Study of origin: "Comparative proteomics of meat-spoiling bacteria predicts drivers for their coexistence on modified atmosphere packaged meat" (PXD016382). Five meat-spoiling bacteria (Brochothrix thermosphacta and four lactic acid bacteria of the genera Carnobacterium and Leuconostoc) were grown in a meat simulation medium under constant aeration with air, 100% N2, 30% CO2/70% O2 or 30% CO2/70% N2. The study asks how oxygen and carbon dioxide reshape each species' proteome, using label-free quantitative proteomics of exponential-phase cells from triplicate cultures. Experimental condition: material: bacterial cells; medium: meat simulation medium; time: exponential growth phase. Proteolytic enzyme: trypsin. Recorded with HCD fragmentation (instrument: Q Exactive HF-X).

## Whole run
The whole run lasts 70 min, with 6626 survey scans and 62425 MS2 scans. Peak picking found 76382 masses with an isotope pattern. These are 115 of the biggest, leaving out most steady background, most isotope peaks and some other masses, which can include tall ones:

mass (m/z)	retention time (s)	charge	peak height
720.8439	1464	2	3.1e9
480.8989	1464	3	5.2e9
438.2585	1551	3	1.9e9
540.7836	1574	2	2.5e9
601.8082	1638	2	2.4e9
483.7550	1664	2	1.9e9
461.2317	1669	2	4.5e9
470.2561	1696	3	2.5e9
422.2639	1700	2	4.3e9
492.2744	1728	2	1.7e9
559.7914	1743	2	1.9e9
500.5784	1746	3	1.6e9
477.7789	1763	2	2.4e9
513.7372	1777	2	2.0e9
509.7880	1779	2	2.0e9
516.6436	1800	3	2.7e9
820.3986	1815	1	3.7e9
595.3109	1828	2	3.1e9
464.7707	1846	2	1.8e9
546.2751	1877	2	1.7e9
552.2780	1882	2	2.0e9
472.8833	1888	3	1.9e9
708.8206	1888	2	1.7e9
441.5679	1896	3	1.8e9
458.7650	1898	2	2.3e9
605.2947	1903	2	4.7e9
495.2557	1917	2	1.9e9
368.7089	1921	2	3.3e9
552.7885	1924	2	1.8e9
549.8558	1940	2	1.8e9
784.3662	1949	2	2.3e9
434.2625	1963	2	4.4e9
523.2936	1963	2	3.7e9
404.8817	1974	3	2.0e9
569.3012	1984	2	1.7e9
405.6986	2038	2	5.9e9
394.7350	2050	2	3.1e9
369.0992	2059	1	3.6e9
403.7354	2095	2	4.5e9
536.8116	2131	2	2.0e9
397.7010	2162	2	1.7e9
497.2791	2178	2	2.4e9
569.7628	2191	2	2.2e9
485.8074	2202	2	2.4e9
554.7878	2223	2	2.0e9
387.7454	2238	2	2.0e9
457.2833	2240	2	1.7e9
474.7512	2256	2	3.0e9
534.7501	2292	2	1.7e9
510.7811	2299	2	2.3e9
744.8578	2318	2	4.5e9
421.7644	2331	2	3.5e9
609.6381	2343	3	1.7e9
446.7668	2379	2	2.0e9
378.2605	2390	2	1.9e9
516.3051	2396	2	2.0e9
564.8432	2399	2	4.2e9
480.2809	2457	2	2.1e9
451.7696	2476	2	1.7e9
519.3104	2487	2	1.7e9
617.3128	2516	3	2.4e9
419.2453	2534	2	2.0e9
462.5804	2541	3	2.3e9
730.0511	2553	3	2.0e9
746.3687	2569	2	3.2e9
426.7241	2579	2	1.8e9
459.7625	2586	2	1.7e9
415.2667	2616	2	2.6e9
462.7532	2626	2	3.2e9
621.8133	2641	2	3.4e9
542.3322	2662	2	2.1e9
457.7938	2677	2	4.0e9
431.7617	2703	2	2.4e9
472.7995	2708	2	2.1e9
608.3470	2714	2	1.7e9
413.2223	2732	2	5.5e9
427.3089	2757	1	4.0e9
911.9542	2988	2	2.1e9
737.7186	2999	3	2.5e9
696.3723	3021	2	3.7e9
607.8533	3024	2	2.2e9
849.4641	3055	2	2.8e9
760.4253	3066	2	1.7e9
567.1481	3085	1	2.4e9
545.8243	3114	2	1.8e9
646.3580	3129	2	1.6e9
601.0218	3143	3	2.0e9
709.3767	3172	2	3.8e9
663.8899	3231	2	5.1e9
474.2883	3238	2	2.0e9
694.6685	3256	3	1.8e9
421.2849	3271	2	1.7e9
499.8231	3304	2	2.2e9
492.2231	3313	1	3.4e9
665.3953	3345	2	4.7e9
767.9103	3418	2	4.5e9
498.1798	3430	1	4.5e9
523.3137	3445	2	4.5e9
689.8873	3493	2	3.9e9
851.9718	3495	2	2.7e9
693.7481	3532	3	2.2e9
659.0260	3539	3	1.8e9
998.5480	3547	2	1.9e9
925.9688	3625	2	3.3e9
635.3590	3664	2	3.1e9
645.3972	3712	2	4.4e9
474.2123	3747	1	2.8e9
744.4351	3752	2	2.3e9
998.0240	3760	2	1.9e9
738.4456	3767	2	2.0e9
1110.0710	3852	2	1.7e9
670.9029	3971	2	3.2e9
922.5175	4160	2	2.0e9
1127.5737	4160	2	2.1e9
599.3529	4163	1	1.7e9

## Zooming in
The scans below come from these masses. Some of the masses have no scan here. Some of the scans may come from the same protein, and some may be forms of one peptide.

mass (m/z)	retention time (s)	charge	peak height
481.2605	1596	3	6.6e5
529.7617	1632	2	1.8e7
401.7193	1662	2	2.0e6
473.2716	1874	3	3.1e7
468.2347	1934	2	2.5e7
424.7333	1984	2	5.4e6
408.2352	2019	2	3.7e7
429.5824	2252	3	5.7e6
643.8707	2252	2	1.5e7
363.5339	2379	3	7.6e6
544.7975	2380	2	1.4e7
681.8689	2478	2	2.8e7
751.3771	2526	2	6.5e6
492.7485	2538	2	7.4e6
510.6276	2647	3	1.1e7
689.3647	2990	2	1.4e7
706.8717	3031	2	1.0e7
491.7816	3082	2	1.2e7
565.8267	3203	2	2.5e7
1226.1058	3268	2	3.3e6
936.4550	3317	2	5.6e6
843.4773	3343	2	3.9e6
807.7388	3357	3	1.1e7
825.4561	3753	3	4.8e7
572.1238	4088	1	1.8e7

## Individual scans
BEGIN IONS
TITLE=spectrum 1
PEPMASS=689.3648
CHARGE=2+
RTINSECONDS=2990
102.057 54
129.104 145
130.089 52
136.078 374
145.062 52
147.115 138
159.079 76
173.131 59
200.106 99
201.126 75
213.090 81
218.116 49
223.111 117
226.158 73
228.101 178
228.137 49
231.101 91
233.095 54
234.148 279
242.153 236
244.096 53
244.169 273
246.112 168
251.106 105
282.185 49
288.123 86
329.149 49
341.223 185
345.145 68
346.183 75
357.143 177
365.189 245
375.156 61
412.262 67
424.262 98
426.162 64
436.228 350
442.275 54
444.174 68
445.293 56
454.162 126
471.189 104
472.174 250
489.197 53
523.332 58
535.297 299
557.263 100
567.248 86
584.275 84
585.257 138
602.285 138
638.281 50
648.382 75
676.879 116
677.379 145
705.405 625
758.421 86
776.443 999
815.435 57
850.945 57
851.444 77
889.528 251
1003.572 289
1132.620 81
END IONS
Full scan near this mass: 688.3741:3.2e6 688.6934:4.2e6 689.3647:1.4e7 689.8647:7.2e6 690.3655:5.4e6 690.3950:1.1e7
Identified fragments: 147.12 y1 | 234.15 y2 | 365.19 y3 | 436.23 y4 | 535.30 y5 | 648.38 y6 | 705.41 y7 | 776.44 y8 | 889.53 y9 | 1003.57 y10 | 1132.62 y11 | 145.06 b2 | 246.11 b3 | 375.16 b4 | 489.20 b5 | 602.29 b6 | 129.10 y1-H2O | 130.09 y1-NH3 | 228.10 b3-H2O | 357.14 b4-H2O | 471.19 b5-H2O | 472.17 b5-NH3 | 584.28 b6-H2O | 585.26 b6-NH3 | 218.12 a3 | 159.08 int. GT | 213.09 int. TE-H2O | 228.14 int. NL | 231.10 int. TE | 242.15 int. LAG | 244.10 int. EN | 288.12 int. GTE | 341.22 int. AGIV | 345.15 int. TEN | 102.06 imm. E
Match: SGTENLAGIVAMSK
Match confidence: high, 99%

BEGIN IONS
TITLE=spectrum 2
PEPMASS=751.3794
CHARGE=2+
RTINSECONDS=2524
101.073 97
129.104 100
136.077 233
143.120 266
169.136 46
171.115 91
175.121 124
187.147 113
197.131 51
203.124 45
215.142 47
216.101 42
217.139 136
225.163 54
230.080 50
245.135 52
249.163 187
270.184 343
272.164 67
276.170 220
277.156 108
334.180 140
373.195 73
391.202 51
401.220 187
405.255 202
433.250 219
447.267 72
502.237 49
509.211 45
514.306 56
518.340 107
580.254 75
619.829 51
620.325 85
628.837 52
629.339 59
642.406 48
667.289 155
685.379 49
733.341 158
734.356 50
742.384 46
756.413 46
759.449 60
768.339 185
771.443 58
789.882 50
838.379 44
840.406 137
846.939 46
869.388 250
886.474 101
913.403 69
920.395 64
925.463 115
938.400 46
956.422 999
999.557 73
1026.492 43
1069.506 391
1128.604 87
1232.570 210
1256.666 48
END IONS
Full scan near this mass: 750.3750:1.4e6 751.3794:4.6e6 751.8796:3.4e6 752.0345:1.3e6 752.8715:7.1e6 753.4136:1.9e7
Identified fragments: 175.12 y1 | 580.25 y5 | 667.29 y6 | 768.34 y7 | 869.39 y8 | 956.42 y9 | 1069.51 y10 | 1232.57 y11 | 270.18 b3 | 433.25 b4 | 129.10 a2 | 405.26 a4 | 143.12 int. GI-CO | 171.12 int. GI | 249.16 int. IY-CO | 277.16 int. IY | 334.18 int. GIY | 447.27 int. GIYI | 136.08 imm. Y
Match: VGIYISTTSAC(+57.02)SSR
Match confidence: high, 99%

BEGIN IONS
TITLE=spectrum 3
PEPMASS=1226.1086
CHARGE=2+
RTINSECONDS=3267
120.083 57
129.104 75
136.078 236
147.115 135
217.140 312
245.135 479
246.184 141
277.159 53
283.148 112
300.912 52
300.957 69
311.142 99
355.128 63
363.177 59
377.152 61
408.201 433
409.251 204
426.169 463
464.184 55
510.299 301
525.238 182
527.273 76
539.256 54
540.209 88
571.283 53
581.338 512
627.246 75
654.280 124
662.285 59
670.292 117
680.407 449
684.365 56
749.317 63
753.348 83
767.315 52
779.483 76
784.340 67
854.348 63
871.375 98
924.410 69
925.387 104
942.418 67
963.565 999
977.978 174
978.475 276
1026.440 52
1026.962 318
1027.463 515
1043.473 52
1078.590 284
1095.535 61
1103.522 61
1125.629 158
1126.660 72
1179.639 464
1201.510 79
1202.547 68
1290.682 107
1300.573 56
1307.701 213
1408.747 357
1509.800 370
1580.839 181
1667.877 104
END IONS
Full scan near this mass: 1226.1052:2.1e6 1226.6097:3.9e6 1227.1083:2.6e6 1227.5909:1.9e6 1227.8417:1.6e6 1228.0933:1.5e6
Identified fragments: 147.12 y1 | 246.18 y2 | 409.25 y3 | 510.30 y4 | 581.34 y5 | 680.41 y6 | 779.48 y7 | 963.57 y9 | 1078.59 y10 | 1179.64 y11 | 1307.70 y12 | 1408.75 y13 | 1509.80 y14 | 1580.84 y15 | 1667.88 y16 | 245.14 b2 | 408.20 b3 | 784.34 b6 | 871.38 b7 | 942.42 b8 | 1043.47 b9 | 129.10 y1-H2O | 1290.68 y12-NH3 | 1095.54 y20-NH3(2+) | 767.32 b6-NH3 | 854.35 b7-NH3 | 924.41 b8-H2O | 925.39 b8-NH3 | 1026.44 b9-NH3 | 217.14 a2 | 277.16 int. IY | 283.15 int. YF-CO | 311.14 int. YF | 377.15 int. FDN | 426.17 int. YFD | 464.18 int. FDNS | 539.26 int. IYFD | 120.08 imm. F | 136.08 imm. Y
Match: MIYFDNSATTQTDPSVVATYVK
Match confidence: high, 99%

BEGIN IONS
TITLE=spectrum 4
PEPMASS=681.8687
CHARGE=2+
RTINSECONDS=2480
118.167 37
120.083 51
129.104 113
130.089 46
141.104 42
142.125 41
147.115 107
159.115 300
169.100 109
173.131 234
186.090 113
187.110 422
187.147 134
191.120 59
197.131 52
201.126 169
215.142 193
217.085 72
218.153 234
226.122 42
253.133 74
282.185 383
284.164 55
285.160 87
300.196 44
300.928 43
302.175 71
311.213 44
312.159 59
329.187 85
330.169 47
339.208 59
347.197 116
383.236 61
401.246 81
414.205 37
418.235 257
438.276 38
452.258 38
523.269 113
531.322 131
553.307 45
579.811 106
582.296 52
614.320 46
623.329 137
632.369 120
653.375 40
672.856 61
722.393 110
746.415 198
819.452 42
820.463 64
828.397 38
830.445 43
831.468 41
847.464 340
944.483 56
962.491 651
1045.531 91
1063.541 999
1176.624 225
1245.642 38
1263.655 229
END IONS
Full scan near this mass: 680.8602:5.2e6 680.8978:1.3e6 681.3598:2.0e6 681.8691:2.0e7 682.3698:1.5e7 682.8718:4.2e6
Identified fragments: 147.12 y1 | 218.15 y2 | 347.20 y3 | 418.24 y4 | 531.32 y5 | 632.37 y6 | 746.42 y7 | 847.46 y8 | 962.49 y9 | 1063.54 y10 | 1176.62 y11 | 1263.66 y12 | 187.11 b2 | 300.20 b3 | 401.25 b4 | 129.10 y1-H2O | 130.09 y1-NH3 | 201.13 y2-NH3 | 329.19 y3-H2O | 330.17 y3-NH3 | 944.48 y9-H2O | 1045.53 y10-H2O | 523.27 y10-H2O(2+) | 579.81 y11-H2O(2+) | 1245.64 y12-H2O | 623.33 y12-H2O(2+) | 169.10 b2-H2O | 282.19 b3-H2O | 383.24 b4-H2O | 159.12 a2 | 187.15 int. LT-CO | 197.13 int. LT-H2O | 215.14 int. LT | 217.09 int. TD | 284.16 int. SLT-H2O | 302.18 int. SLT
Match: VSLTDTNTLAEAK
Match confidence: high, 99%

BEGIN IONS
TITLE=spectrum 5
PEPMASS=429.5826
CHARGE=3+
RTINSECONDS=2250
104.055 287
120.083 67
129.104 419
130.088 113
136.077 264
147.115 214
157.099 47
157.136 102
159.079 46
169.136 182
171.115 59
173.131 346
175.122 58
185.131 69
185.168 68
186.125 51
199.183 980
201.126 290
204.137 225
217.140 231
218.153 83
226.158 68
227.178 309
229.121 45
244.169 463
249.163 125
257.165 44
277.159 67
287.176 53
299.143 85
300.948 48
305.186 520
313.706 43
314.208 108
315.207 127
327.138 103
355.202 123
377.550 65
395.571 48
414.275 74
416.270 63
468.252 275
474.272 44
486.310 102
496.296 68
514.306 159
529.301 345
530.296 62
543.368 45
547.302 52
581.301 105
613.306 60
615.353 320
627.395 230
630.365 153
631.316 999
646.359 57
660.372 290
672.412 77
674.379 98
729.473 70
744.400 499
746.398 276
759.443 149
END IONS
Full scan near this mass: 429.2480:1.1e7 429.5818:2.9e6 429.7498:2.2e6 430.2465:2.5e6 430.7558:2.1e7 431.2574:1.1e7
Identified fragments: 147.12 y1 | 244.17 y2 | 529.30 y5 | 257.17 b2 | 514.31 b5 | 627.40 b6 | 129.10 y1-H2O | 130.09 y1-NH3 | 226.16 y2-H2O | 355.20 y3-H2O | 120.08 b2-H2O(2+) | 496.30 b5-H2O | 486.31 a5 | 104.06 imm. M
Match: KQVASIMGVEPK
Match confidence: fairly high, 90%
Likely also present: ILYYTGK, charge 2, m/z 429.25; its peaks: 204.14 y2 | 227.18 b2 | 305.19 y3 | 468.25 y4 | 631.32 y5 | 744.40 y6

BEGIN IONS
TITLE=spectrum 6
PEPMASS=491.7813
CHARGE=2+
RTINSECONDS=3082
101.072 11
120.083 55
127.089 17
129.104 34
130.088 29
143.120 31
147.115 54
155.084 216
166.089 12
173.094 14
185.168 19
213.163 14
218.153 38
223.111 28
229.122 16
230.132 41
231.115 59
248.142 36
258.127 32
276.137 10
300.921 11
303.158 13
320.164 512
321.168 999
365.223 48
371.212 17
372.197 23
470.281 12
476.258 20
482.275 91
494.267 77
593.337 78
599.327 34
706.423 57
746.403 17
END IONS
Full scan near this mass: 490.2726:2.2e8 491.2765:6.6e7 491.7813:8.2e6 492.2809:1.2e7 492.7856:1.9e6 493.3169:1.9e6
Identified fragments: 147.12 y1 | 218.15 y2 | 365.22 y3 | 494.27 y4 | 593.34 y5 | 706.42 y6 | 276.14 b2 | 129.10 y1-H2O | 130.09 y1-NH3 | 476.26 y4-H2O | 258.13 b2-H2O | 371.21 b3-H2O | 372.20 b3-NH3 | 470.28 b4-H2O | 599.33 b5-H2O | 746.40 b6-H2O | 101.07 a1 | 248.14 a2 | 482.28 precursor-H2O(2+) | 120.08 imm. F
Match: QFLVEFAK at M+1
Match confidence: high, 99%

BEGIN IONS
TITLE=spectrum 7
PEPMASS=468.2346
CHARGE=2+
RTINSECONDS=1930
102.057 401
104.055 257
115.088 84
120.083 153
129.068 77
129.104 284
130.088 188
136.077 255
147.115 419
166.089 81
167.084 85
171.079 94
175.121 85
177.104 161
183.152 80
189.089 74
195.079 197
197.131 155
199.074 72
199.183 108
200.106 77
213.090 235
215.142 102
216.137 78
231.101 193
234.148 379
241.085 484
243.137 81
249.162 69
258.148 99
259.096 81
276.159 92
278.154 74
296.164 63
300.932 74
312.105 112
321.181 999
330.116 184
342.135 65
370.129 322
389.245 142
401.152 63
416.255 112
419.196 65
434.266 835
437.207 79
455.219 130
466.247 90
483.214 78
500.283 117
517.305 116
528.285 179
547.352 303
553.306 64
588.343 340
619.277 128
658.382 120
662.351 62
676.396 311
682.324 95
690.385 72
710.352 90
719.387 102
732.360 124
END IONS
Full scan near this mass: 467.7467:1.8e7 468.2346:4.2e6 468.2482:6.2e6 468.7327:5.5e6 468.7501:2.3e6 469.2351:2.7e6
Identified fragments: 147.12 y1 | 276.16 y2 | 389.25 y3 | 517.31 y4 | 588.34 y5 | 719.39 y6 | 129.10 y1-H2O | 130.09 y1-NH3 | 258.15 y2-H2O | 500.28 y4-NH3 | 199.07 b2-H2O | 330.12 b3-H2O | 401.15 b4-H2O | 102.06 a1 | 189.09 a2 | 104.06 imm. M
Match: ESMAQLEK
Match confidence: high, 99%
Likely also present: EEEILSSK, charge 2, m/z 467.75; its peaks: 234.15 y2 | 259.10 b2 | 321.18 y3 | 434.27 y4 | 547.35 y5 | 676.40 y6

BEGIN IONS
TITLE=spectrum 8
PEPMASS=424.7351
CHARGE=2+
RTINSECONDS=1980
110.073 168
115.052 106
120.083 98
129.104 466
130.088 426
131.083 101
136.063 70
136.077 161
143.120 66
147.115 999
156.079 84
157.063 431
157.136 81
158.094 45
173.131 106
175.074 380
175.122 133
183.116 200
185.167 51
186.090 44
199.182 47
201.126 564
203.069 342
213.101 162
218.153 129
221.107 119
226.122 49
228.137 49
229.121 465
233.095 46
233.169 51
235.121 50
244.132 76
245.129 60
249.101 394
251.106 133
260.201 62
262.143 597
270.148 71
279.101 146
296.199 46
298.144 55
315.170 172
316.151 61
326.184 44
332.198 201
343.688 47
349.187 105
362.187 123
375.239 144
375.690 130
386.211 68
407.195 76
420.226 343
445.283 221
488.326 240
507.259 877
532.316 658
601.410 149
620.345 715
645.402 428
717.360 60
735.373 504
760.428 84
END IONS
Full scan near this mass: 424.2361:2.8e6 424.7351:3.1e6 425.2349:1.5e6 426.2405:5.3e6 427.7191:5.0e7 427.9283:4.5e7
Identified fragments: 175.12 y1 | 349.19 y3 | 420.23 y4 | 507.26 y5 | 620.35 y6 | 735.37 y7 | 229.12 b2 | 158.09 y1-NH3 | 245.13 y2-NH3 | 717.36 y7-H2O | 201.13 a2
Match: LDLSASSR
Match confidence: high, 99%

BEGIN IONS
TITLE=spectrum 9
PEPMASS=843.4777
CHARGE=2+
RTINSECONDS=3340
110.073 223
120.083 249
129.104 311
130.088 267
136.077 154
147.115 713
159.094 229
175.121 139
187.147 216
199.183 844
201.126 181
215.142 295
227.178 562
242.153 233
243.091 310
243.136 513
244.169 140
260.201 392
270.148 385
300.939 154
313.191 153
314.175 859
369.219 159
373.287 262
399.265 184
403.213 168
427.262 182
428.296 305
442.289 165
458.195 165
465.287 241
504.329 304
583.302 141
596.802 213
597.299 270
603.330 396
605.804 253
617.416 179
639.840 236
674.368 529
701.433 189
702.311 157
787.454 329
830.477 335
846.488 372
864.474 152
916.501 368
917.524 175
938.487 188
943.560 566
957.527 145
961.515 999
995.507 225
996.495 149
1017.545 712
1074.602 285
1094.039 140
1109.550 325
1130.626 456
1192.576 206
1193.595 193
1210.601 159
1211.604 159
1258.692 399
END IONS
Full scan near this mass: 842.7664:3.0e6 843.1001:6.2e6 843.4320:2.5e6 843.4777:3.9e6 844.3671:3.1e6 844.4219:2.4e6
Identified fragments: none made
Match: no reliable match

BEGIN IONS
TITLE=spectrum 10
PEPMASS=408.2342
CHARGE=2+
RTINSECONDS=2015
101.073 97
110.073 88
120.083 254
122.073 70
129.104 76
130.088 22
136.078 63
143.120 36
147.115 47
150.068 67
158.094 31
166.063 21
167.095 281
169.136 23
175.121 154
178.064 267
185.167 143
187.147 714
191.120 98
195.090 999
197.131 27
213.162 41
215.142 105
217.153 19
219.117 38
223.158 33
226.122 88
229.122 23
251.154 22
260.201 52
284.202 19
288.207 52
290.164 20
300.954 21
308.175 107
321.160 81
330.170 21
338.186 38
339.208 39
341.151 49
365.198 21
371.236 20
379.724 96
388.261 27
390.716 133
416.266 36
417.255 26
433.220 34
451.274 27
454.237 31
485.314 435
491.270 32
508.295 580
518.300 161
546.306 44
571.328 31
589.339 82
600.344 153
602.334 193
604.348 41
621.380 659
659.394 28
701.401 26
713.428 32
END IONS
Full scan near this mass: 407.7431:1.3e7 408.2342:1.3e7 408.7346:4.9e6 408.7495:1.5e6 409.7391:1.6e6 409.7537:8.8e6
Identified fragments: 175.12 y1 | 508.30 y4 | 251.15 b2 | 308.18 b3 | 158.09 y1-NH3 | 491.27 y4-NH3 | 290.16 b3-H2O | 223.16 a2 | 110.07 imm. H | 136.08 imm. Y
Match: HIGIYGR
Match confidence: low, 60%

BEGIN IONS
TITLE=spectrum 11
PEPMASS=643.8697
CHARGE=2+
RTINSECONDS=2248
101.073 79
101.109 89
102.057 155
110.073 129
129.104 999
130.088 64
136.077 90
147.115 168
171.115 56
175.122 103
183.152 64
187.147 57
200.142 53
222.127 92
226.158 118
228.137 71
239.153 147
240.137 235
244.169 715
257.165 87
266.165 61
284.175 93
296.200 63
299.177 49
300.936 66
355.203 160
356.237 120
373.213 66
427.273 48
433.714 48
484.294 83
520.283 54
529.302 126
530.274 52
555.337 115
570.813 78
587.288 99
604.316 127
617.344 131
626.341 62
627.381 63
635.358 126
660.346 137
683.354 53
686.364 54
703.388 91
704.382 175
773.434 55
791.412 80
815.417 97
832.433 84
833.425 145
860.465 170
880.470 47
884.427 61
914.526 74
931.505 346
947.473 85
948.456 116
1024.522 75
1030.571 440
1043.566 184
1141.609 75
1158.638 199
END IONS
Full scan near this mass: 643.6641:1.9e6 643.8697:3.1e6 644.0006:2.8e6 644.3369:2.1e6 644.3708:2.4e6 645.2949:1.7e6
Same neutral mass as scan 5, at another charge and at about the same time. The peaks in common include scan 5's b2, y1, y2 and y5.
Identified fragments: 147.12 y1 | 244.17 y2 | 373.21 y3 | 529.30 y5 | 660.35 y6 | 773.43 y7 | 860.47 y8 | 931.51 y9 | 1030.57 y10 | 1158.64 y11 | 257.17 b2 | 356.24 b3 | 427.27 b4 | 914.53 b9 | 1043.57 b10 | 570.81 b11(2+) | 129.10 y1-H2O | 130.09 y1-NH3 | 226.16 y2-H2O | 355.20 y3-H2O | 1141.61 y11-NH3 | 239.15 b2-H2O | 240.14 b2-NH3 | 101.11 a1 | 635.36 precursor-NH3(2+) | 171.12 int. VA | 200.14 int. QV-CO | 228.14 int. QV | 299.18 int. QVA | 101.07 imm. Q | 102.06 imm. E
Match: KQVASIMGVEPK
Match confidence: high, 99%

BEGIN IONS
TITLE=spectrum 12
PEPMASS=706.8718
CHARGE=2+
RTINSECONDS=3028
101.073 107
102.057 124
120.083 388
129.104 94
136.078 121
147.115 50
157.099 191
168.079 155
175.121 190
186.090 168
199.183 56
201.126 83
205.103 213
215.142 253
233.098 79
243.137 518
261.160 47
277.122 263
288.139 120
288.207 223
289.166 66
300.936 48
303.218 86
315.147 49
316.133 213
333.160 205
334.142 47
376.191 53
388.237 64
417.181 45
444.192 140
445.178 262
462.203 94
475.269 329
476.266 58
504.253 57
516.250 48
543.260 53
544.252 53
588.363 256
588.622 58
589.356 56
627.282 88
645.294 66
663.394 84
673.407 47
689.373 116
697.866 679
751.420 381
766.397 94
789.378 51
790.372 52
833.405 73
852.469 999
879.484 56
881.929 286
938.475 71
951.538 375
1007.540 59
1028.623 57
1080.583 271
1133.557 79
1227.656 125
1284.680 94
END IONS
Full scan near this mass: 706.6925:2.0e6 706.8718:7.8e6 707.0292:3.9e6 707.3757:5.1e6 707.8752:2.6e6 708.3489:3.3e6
Identified fragments: 175.12 y1 | 289.17 y2 | 388.24 y3 | 475.27 y4 | 751.42 y6 | 852.47 y7 | 951.54 y8 | 1080.58 y9 | 1227.66 y10 | 1284.68 y11 | 186.09 b2 | 333.16 b3 | 462.20 b4 | 938.48 b8 | 168.08 b2-H2O | 315.15 b3-H2O | 316.13 b3-NH3 | 444.19 b4-H2O | 445.18 b4-NH3 | 543.26 b5-H2O | 544.25 b5-NH3 | 645.29 b6-NH3 | 101.07 a1 | 697.87 precursor-H2O(2+) | 201.13 int. VT | 277.12 int. FE | 334.14 int. GFE | 376.19 int. FEV | 102.06 imm. E | 120.08 imm. F | 136.08 imm. Y
Match: QGFEVTYLSVNR
Match confidence: high, 99%

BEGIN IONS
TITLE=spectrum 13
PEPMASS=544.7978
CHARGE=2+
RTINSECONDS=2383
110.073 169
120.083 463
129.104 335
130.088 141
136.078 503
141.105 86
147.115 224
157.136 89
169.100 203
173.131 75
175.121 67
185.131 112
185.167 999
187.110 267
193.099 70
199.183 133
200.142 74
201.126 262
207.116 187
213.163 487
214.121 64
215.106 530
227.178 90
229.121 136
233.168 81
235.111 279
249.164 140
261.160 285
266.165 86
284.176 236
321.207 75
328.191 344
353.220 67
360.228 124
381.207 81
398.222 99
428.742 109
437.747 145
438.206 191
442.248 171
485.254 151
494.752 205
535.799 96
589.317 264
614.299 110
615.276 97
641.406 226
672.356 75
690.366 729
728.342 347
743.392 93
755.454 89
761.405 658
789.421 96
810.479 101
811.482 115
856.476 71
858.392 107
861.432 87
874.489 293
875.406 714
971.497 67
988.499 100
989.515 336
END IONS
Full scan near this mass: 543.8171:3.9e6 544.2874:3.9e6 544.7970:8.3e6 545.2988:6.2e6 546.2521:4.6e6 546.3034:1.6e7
Identified fragments: 147.12 y1 | 284.18 y2 | 442.25 y4 | 589.32 y5 | 690.37 y6 | 761.41 y7 | 381.21 y7(2+) | 874.49 y8 | 437.75 y8(2+) | 989.52 y9 | 215.11 b2 | 328.19 b3 | 129.10 y1-H2O | 130.09 y1-NH3 | 266.17 y2-H2O | 672.36 y6-H2O | 743.39 y7-H2O | 856.48 y8-H2O | 428.74 y8-H2O(2+) | 187.11 a2 | 157.14 int. LA-CO | 185.13 int. LA | 201.13 int. DL-CO | 207.12 int. FS-CO | 229.12 int. DL | 235.11 int. FS | 110.07 imm. H | 120.08 imm. F
Match: VDLATFSAHK
Match confidence: high, 99%

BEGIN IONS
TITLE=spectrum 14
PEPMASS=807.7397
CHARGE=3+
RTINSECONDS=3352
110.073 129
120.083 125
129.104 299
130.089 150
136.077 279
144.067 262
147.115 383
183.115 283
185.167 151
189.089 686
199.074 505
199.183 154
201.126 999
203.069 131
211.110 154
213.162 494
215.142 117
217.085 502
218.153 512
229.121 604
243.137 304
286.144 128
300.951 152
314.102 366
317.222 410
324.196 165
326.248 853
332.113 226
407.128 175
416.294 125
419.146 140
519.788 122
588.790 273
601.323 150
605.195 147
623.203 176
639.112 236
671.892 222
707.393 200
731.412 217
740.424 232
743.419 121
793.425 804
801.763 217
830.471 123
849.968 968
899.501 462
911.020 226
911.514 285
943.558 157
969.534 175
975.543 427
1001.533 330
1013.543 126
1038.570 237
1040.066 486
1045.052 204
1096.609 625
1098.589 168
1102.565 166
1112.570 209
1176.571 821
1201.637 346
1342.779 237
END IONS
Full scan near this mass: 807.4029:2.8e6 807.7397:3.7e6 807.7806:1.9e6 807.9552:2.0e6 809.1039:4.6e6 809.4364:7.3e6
Identified fragments: none made
Match: not identified

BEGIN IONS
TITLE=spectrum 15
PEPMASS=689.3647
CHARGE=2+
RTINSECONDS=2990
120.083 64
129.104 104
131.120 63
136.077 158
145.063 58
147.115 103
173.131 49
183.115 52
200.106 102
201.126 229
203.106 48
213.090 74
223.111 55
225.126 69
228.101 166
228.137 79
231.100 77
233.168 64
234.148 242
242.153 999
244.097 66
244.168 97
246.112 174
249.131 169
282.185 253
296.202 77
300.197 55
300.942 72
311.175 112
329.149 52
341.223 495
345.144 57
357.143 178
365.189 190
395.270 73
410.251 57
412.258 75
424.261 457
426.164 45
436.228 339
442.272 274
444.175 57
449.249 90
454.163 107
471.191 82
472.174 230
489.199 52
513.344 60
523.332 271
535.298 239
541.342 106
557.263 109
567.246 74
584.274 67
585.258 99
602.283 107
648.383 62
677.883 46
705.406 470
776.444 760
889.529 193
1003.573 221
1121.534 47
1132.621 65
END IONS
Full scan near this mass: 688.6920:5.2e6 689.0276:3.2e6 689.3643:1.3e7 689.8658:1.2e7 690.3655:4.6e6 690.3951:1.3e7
The same precursor as scan 1 and at about the same time. Shared peaks include that scan's y4, y5, y6, y7, y8, y9, y10 and y11.
Identified fragments: 147.12 y1 | 234.15 y2 | 365.19 y3 | 436.23 y4 | 535.30 y5 | 648.38 y6 | 705.41 y7 | 776.44 y8 | 889.53 y9 | 1003.57 y10 | 1132.62 y11 | 145.06 b2 | 246.11 b3 | 489.20 b5 | 602.28 b6 | 129.10 y1-H2O | 228.10 b3-H2O | 357.14 b4-H2O | 471.19 b5-H2O | 472.17 b5-NH3 | 584.27 b6-H2O | 585.26 b6-NH3 | 203.11 int. TE-CO | 213.09 int. TE-H2O | 228.14 int. NL | 231.10 int. TE | 242.15 int. LAG | 244.10 int. EN | 341.22 int. AGIV | 345.14 int. TEN
Match: SGTENLAGIVAMSK
Match confidence: high, 99%

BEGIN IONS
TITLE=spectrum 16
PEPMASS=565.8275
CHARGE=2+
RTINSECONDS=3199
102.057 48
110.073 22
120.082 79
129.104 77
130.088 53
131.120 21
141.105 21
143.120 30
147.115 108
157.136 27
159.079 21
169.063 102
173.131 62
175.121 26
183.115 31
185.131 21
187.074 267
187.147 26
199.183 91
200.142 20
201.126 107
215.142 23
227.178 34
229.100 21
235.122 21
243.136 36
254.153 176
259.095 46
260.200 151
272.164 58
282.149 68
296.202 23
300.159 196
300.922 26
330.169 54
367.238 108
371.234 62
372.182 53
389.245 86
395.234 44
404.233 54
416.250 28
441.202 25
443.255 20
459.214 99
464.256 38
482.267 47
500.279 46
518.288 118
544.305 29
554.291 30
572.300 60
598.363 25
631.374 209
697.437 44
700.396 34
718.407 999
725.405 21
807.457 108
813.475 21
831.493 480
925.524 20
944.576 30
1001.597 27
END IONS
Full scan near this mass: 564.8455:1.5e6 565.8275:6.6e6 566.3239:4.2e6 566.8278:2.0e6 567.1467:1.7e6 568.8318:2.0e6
Identified fragments: 147.12 y1 | 260.20 y2 | 389.25 y3 | 518.29 y4 | 631.37 y5 | 718.41 y6 | 831.49 y7 | 416.25 y7(2+) | 944.58 y8 | 1001.60 y9 | 187.07 b2 | 300.16 b3 | 500.28 b5 | 129.10 y1-H2O | 130.09 y1-NH3 | 371.23 y3-H2O | 700.40 y6-H2O | 813.48 y7-H2O | 169.06 b2-H2O | 282.15 b3-H2O | 395.23 b4-H2O | 482.27 b5-H2O | 102.06 a1 | 159.08 a2 | 272.16 a3 | 173.13 int. IS-CO | 183.12 int. IS-H2O | 199.18 int. II-CO | 201.13 int. IS | 215.14 int. LE-CO | 227.18 int. II | 243.14 int. LE | 259.10 int. EE | 330.17 int. SLE | 372.18 int. LEE | 443.26 int. ISLE | 459.21 int. SLEE
Match: EGIISLEELK
Match confidence: high, 99%
Likely also present: KNLIEVPMVESTIPHEVIGR, charge 4, m/z 566.07; its peaks: 175.12 y1 | 598.36 b5 | 697.44 b6 | 807.46 y7 | 925.52 b8

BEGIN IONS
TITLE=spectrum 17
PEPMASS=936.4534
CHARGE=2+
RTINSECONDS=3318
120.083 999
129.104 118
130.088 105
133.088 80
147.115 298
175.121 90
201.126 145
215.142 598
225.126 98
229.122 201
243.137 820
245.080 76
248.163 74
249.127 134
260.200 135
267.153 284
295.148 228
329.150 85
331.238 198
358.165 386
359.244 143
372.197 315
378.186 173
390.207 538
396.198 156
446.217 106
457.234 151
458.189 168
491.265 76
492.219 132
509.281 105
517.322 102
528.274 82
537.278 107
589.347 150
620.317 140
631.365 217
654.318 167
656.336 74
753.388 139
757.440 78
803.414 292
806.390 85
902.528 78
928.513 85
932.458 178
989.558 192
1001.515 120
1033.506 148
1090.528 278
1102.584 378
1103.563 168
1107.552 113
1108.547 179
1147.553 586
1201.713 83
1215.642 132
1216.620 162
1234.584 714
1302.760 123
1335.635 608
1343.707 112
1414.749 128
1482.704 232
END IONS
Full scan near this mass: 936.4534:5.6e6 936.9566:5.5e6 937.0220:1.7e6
Identified fragments: 147.12 y1 | 260.20 y2 | 331.24 y3 | 517.32 y4 | 631.37 y5 | 803.41 y7 | 932.46 y8 | 1033.51 y9 | 1090.53 y10 | 1147.55 y11 | 1234.58 y12 | 1335.64 y13 | 1482.70 y14 | 243.14 b2 | 390.21 b3 | 537.28 b4 | 129.10 y1-H2O | 130.09 y1-NH3 | 806.39 y15-H2O(2+) | 225.13 b2-H2O | 372.20 b3-H2O | 620.32 b5-H2O | 215.14 a2 | 509.28 a4 | 249.13 int. FT | 267.15 int. FF-CO | 295.15 int. FF | 378.19 int. FFT-H2O | 396.20 int. FFT | 120.08 imm. F
Match: EIFFTSGGTEGDNWAIK
Match confidence: high, 99%
Likely also present: DLEVAQLTDENANVALR, charge 2, m/z 935.99; its peaks: 175.12 y1 | 229.12 b2 | 358.17 b3 | 359.24 y3 | 457.23 b4 | 528.27 b5 | 656.34 b6 | 757.44 y7 | 1001.52 y9 | 1215.64 y11 | 1343.71 y12 | 1414.75 y13

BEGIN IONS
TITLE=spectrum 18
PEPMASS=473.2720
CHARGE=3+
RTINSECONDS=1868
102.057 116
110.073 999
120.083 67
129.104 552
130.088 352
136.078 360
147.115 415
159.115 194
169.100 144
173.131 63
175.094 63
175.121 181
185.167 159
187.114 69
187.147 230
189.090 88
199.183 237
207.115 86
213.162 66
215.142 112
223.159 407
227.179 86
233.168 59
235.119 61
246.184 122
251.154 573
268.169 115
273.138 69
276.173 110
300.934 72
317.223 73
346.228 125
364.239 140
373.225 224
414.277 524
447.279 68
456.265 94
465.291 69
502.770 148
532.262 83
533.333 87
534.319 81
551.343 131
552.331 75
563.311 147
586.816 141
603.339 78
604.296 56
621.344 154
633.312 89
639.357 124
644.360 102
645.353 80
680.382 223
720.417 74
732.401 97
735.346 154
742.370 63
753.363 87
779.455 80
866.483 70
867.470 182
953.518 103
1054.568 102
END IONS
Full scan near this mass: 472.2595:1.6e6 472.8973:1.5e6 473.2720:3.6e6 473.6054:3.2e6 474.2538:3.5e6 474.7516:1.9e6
Identified fragments: 147.12 y1 | 246.18 y2 | 317.22 y3 | 159.12 y3(2+) | 414.28 y4 | 551.34 y5 | 276.17 y5(2+) | 680.38 y6 | 779.46 y7 | 866.48 y8 | 953.52 y9 | 1054.57 y10 | 251.15 b2 | 364.24 b3 | 465.29 b4 | 639.36 b6 | 867.47 b8 | 502.77 b9(2+) | 586.82 b11(2+) | 129.10 y1-H2O | 130.09 y1-NH3 | 346.23 b3-H2O | 447.28 b4-H2O | 621.34 b6-H2O | 720.42 b7-H2O | 223.16 a2 | 169.10 int. PA | 187.15 int. IT-CO | 189.09 int. TS | 199.18 int. LI-CO | 215.14 int. IT | 227.18 int. LI | 268.17 int. PAV | 102.06 imm. E | 110.07 imm. H
Match: HLITSSVEHPAVK
Match confidence: high, 99%

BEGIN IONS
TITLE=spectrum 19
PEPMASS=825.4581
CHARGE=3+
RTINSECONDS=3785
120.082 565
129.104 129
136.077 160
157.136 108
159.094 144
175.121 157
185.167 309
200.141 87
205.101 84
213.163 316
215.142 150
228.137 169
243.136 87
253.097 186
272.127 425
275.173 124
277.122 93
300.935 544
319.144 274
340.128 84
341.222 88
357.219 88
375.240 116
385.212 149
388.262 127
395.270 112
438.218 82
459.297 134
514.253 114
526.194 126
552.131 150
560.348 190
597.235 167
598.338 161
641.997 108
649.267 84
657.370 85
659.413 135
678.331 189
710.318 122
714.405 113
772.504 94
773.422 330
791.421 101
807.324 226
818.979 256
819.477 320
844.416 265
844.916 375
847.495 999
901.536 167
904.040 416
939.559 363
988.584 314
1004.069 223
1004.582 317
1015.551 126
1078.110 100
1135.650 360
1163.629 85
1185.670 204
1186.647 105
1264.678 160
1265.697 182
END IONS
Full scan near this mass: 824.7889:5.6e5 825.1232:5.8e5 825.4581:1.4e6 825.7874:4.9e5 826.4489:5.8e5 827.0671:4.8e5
Identified fragments: none made
Match: no peptide assigned

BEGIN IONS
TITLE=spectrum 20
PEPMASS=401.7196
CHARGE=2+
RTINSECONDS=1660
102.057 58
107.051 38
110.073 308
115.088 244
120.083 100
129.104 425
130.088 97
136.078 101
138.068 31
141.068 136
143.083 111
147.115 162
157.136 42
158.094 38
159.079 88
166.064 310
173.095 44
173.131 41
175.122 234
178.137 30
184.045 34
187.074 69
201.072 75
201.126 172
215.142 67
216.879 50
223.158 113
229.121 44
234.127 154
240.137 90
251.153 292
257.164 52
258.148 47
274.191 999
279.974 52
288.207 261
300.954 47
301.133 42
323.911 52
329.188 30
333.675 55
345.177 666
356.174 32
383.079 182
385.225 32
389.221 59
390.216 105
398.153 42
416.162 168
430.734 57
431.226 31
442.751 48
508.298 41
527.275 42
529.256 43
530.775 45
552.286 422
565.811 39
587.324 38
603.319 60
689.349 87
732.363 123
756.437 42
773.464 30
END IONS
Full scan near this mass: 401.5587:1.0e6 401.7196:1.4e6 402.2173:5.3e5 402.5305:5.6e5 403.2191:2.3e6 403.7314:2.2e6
Identified fragments: none made
Match: not identified

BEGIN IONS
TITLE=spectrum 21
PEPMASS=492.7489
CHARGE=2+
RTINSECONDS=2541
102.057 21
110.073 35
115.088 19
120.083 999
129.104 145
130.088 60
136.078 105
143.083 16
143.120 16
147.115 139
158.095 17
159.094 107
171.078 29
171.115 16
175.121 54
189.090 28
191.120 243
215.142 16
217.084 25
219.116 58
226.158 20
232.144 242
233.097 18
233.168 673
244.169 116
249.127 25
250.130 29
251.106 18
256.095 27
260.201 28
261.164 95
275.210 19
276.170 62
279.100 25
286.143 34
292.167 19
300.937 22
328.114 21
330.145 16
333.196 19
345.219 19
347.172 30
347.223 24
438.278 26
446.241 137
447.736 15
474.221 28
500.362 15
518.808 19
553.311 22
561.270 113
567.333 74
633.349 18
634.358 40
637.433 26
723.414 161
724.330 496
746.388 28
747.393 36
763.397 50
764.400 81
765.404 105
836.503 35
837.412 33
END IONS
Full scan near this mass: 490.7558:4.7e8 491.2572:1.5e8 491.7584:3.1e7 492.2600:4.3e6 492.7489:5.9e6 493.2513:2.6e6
Identified fragments: none made
Match: no confident match

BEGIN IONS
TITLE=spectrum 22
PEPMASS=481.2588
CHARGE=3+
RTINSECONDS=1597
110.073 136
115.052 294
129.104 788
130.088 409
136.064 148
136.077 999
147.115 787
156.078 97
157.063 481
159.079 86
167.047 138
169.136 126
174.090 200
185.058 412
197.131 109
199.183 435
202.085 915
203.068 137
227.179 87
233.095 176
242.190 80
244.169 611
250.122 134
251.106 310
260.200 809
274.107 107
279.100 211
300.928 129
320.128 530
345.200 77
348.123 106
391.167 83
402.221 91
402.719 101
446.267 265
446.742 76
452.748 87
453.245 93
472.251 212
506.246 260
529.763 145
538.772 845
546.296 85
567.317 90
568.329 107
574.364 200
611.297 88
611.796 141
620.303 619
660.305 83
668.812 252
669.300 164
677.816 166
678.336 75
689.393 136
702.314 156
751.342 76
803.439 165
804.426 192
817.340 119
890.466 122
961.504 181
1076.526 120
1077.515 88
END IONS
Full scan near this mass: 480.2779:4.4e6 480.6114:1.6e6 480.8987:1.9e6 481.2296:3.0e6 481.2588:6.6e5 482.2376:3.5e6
Identified fragments: none made
Match: unassigned

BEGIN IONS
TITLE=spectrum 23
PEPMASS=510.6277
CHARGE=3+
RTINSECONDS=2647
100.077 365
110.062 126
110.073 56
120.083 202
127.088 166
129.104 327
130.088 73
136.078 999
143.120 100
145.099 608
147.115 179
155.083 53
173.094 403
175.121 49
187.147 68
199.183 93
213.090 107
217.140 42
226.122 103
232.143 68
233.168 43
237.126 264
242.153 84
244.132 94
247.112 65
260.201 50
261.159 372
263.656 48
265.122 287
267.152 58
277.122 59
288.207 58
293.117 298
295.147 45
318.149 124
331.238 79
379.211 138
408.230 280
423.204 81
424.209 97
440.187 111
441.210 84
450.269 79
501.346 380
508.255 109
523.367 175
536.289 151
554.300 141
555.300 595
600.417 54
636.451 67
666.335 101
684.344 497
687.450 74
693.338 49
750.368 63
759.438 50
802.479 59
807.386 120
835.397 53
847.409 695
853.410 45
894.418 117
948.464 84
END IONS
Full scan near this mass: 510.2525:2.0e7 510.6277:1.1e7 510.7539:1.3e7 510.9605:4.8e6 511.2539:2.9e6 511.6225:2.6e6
Identified fragments: 175.12 y1 | 232.14 y2 | 379.21 y3 | 508.26 y4 | 693.34 y6 | 750.37 y7 | 807.39 y8 | 894.42 y9 | 523.37 b5 | 636.45 b6 | 120.08 imm. F
Match: KIAPLLSGGGQEFGR
Match confidence: fairly high, 90%
Likely also present: ATYEFFNK, charge 2, m/z 510.25; its peaks: 147.12 y1 | 173.09 b2 | 261.16 y2 | 408.23 y3 | 555.30 y4 | 684.34 y5 | 847.41 y6 | 948.46 y7

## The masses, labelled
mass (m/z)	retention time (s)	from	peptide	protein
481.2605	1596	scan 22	unknown	-
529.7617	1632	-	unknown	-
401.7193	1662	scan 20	unknown	-
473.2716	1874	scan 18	HLITSSVEHPAVK	Cysteine desulfurase family protein (A0AAW9JX89)
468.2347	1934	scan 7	ESMAQLEK	Cysteine desulfurase family protein (A0AAW9JX89)
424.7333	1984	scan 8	LDLSASSR	Cysteine desulfurase family protein (A0AAW9JX89)
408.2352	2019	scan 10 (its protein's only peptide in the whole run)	HIGIYGR (uncertain)	Thioesterase (A0ABP2BAA0), if the peptide is right (rests on one peptide)
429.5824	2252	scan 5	KQVASIMGVEPK	Cysteine desulfurase family protein (A0AAW9JX89)
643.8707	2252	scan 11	KQVASIMGVEPK	Cysteine desulfurase family protein (A0AAW9JX89)
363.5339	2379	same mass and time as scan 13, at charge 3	VDLATFSAHK	Cysteine desulfurase family protein (A0AAW9JX89)
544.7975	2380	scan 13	VDLATFSAHK	Cysteine desulfurase family protein (A0AAW9JX89)
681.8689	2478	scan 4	VSLTDTNTLAEAK	Cysteine desulfurase family protein (A0AAW9JX89)
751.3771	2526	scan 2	VGIYISTTSAC(+57.02)SSR	Cysteine desulfurase family protein (A0AAW9JX89)
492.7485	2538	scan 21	unknown	-
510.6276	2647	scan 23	KIAPLLSGGGQEFGR	Cysteine desulfurase family protein (A0AAW9JX89)
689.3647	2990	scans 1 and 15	SGTENLAGIVAMSK	Cysteine desulfurase family protein (A0AAW9JX89)
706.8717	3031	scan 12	QGFEVTYLSVNR	Cysteine desulfurase family protein (A0AAW9JX89)
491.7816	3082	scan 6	QFLVEFAK at M+1	Cysteine desulfurase family protein (A0AAW9JX89)
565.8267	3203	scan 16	EGIISLEELK	Cysteine desulfurase family protein (A0AAW9JX89)
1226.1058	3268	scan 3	MIYFDNSATTQTDPSVVATYVK	Cysteine desulfurase family protein (A0AAW9JX89)
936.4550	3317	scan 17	EIFFTSGGTEGDNWAIK	Cysteine desulfurase family protein (A0AAW9JX89)
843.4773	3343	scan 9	unknown	-
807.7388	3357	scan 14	unknown	-
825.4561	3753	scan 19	unknown	-
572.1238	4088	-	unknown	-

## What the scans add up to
- Scans 1, 2, 3, 4, 5, 6, 7, 8, 11, 12, 13, 15, 16, 17, 18 and 23: 14 peptides of Cysteine desulfurase family protein (RAK27_16265, A0AAW9JX89). These scans cover residues 1-22, 50-78, 90-132, 185-202, 219-233, 235-248, 313-326 and 350-370 of its 379 residues.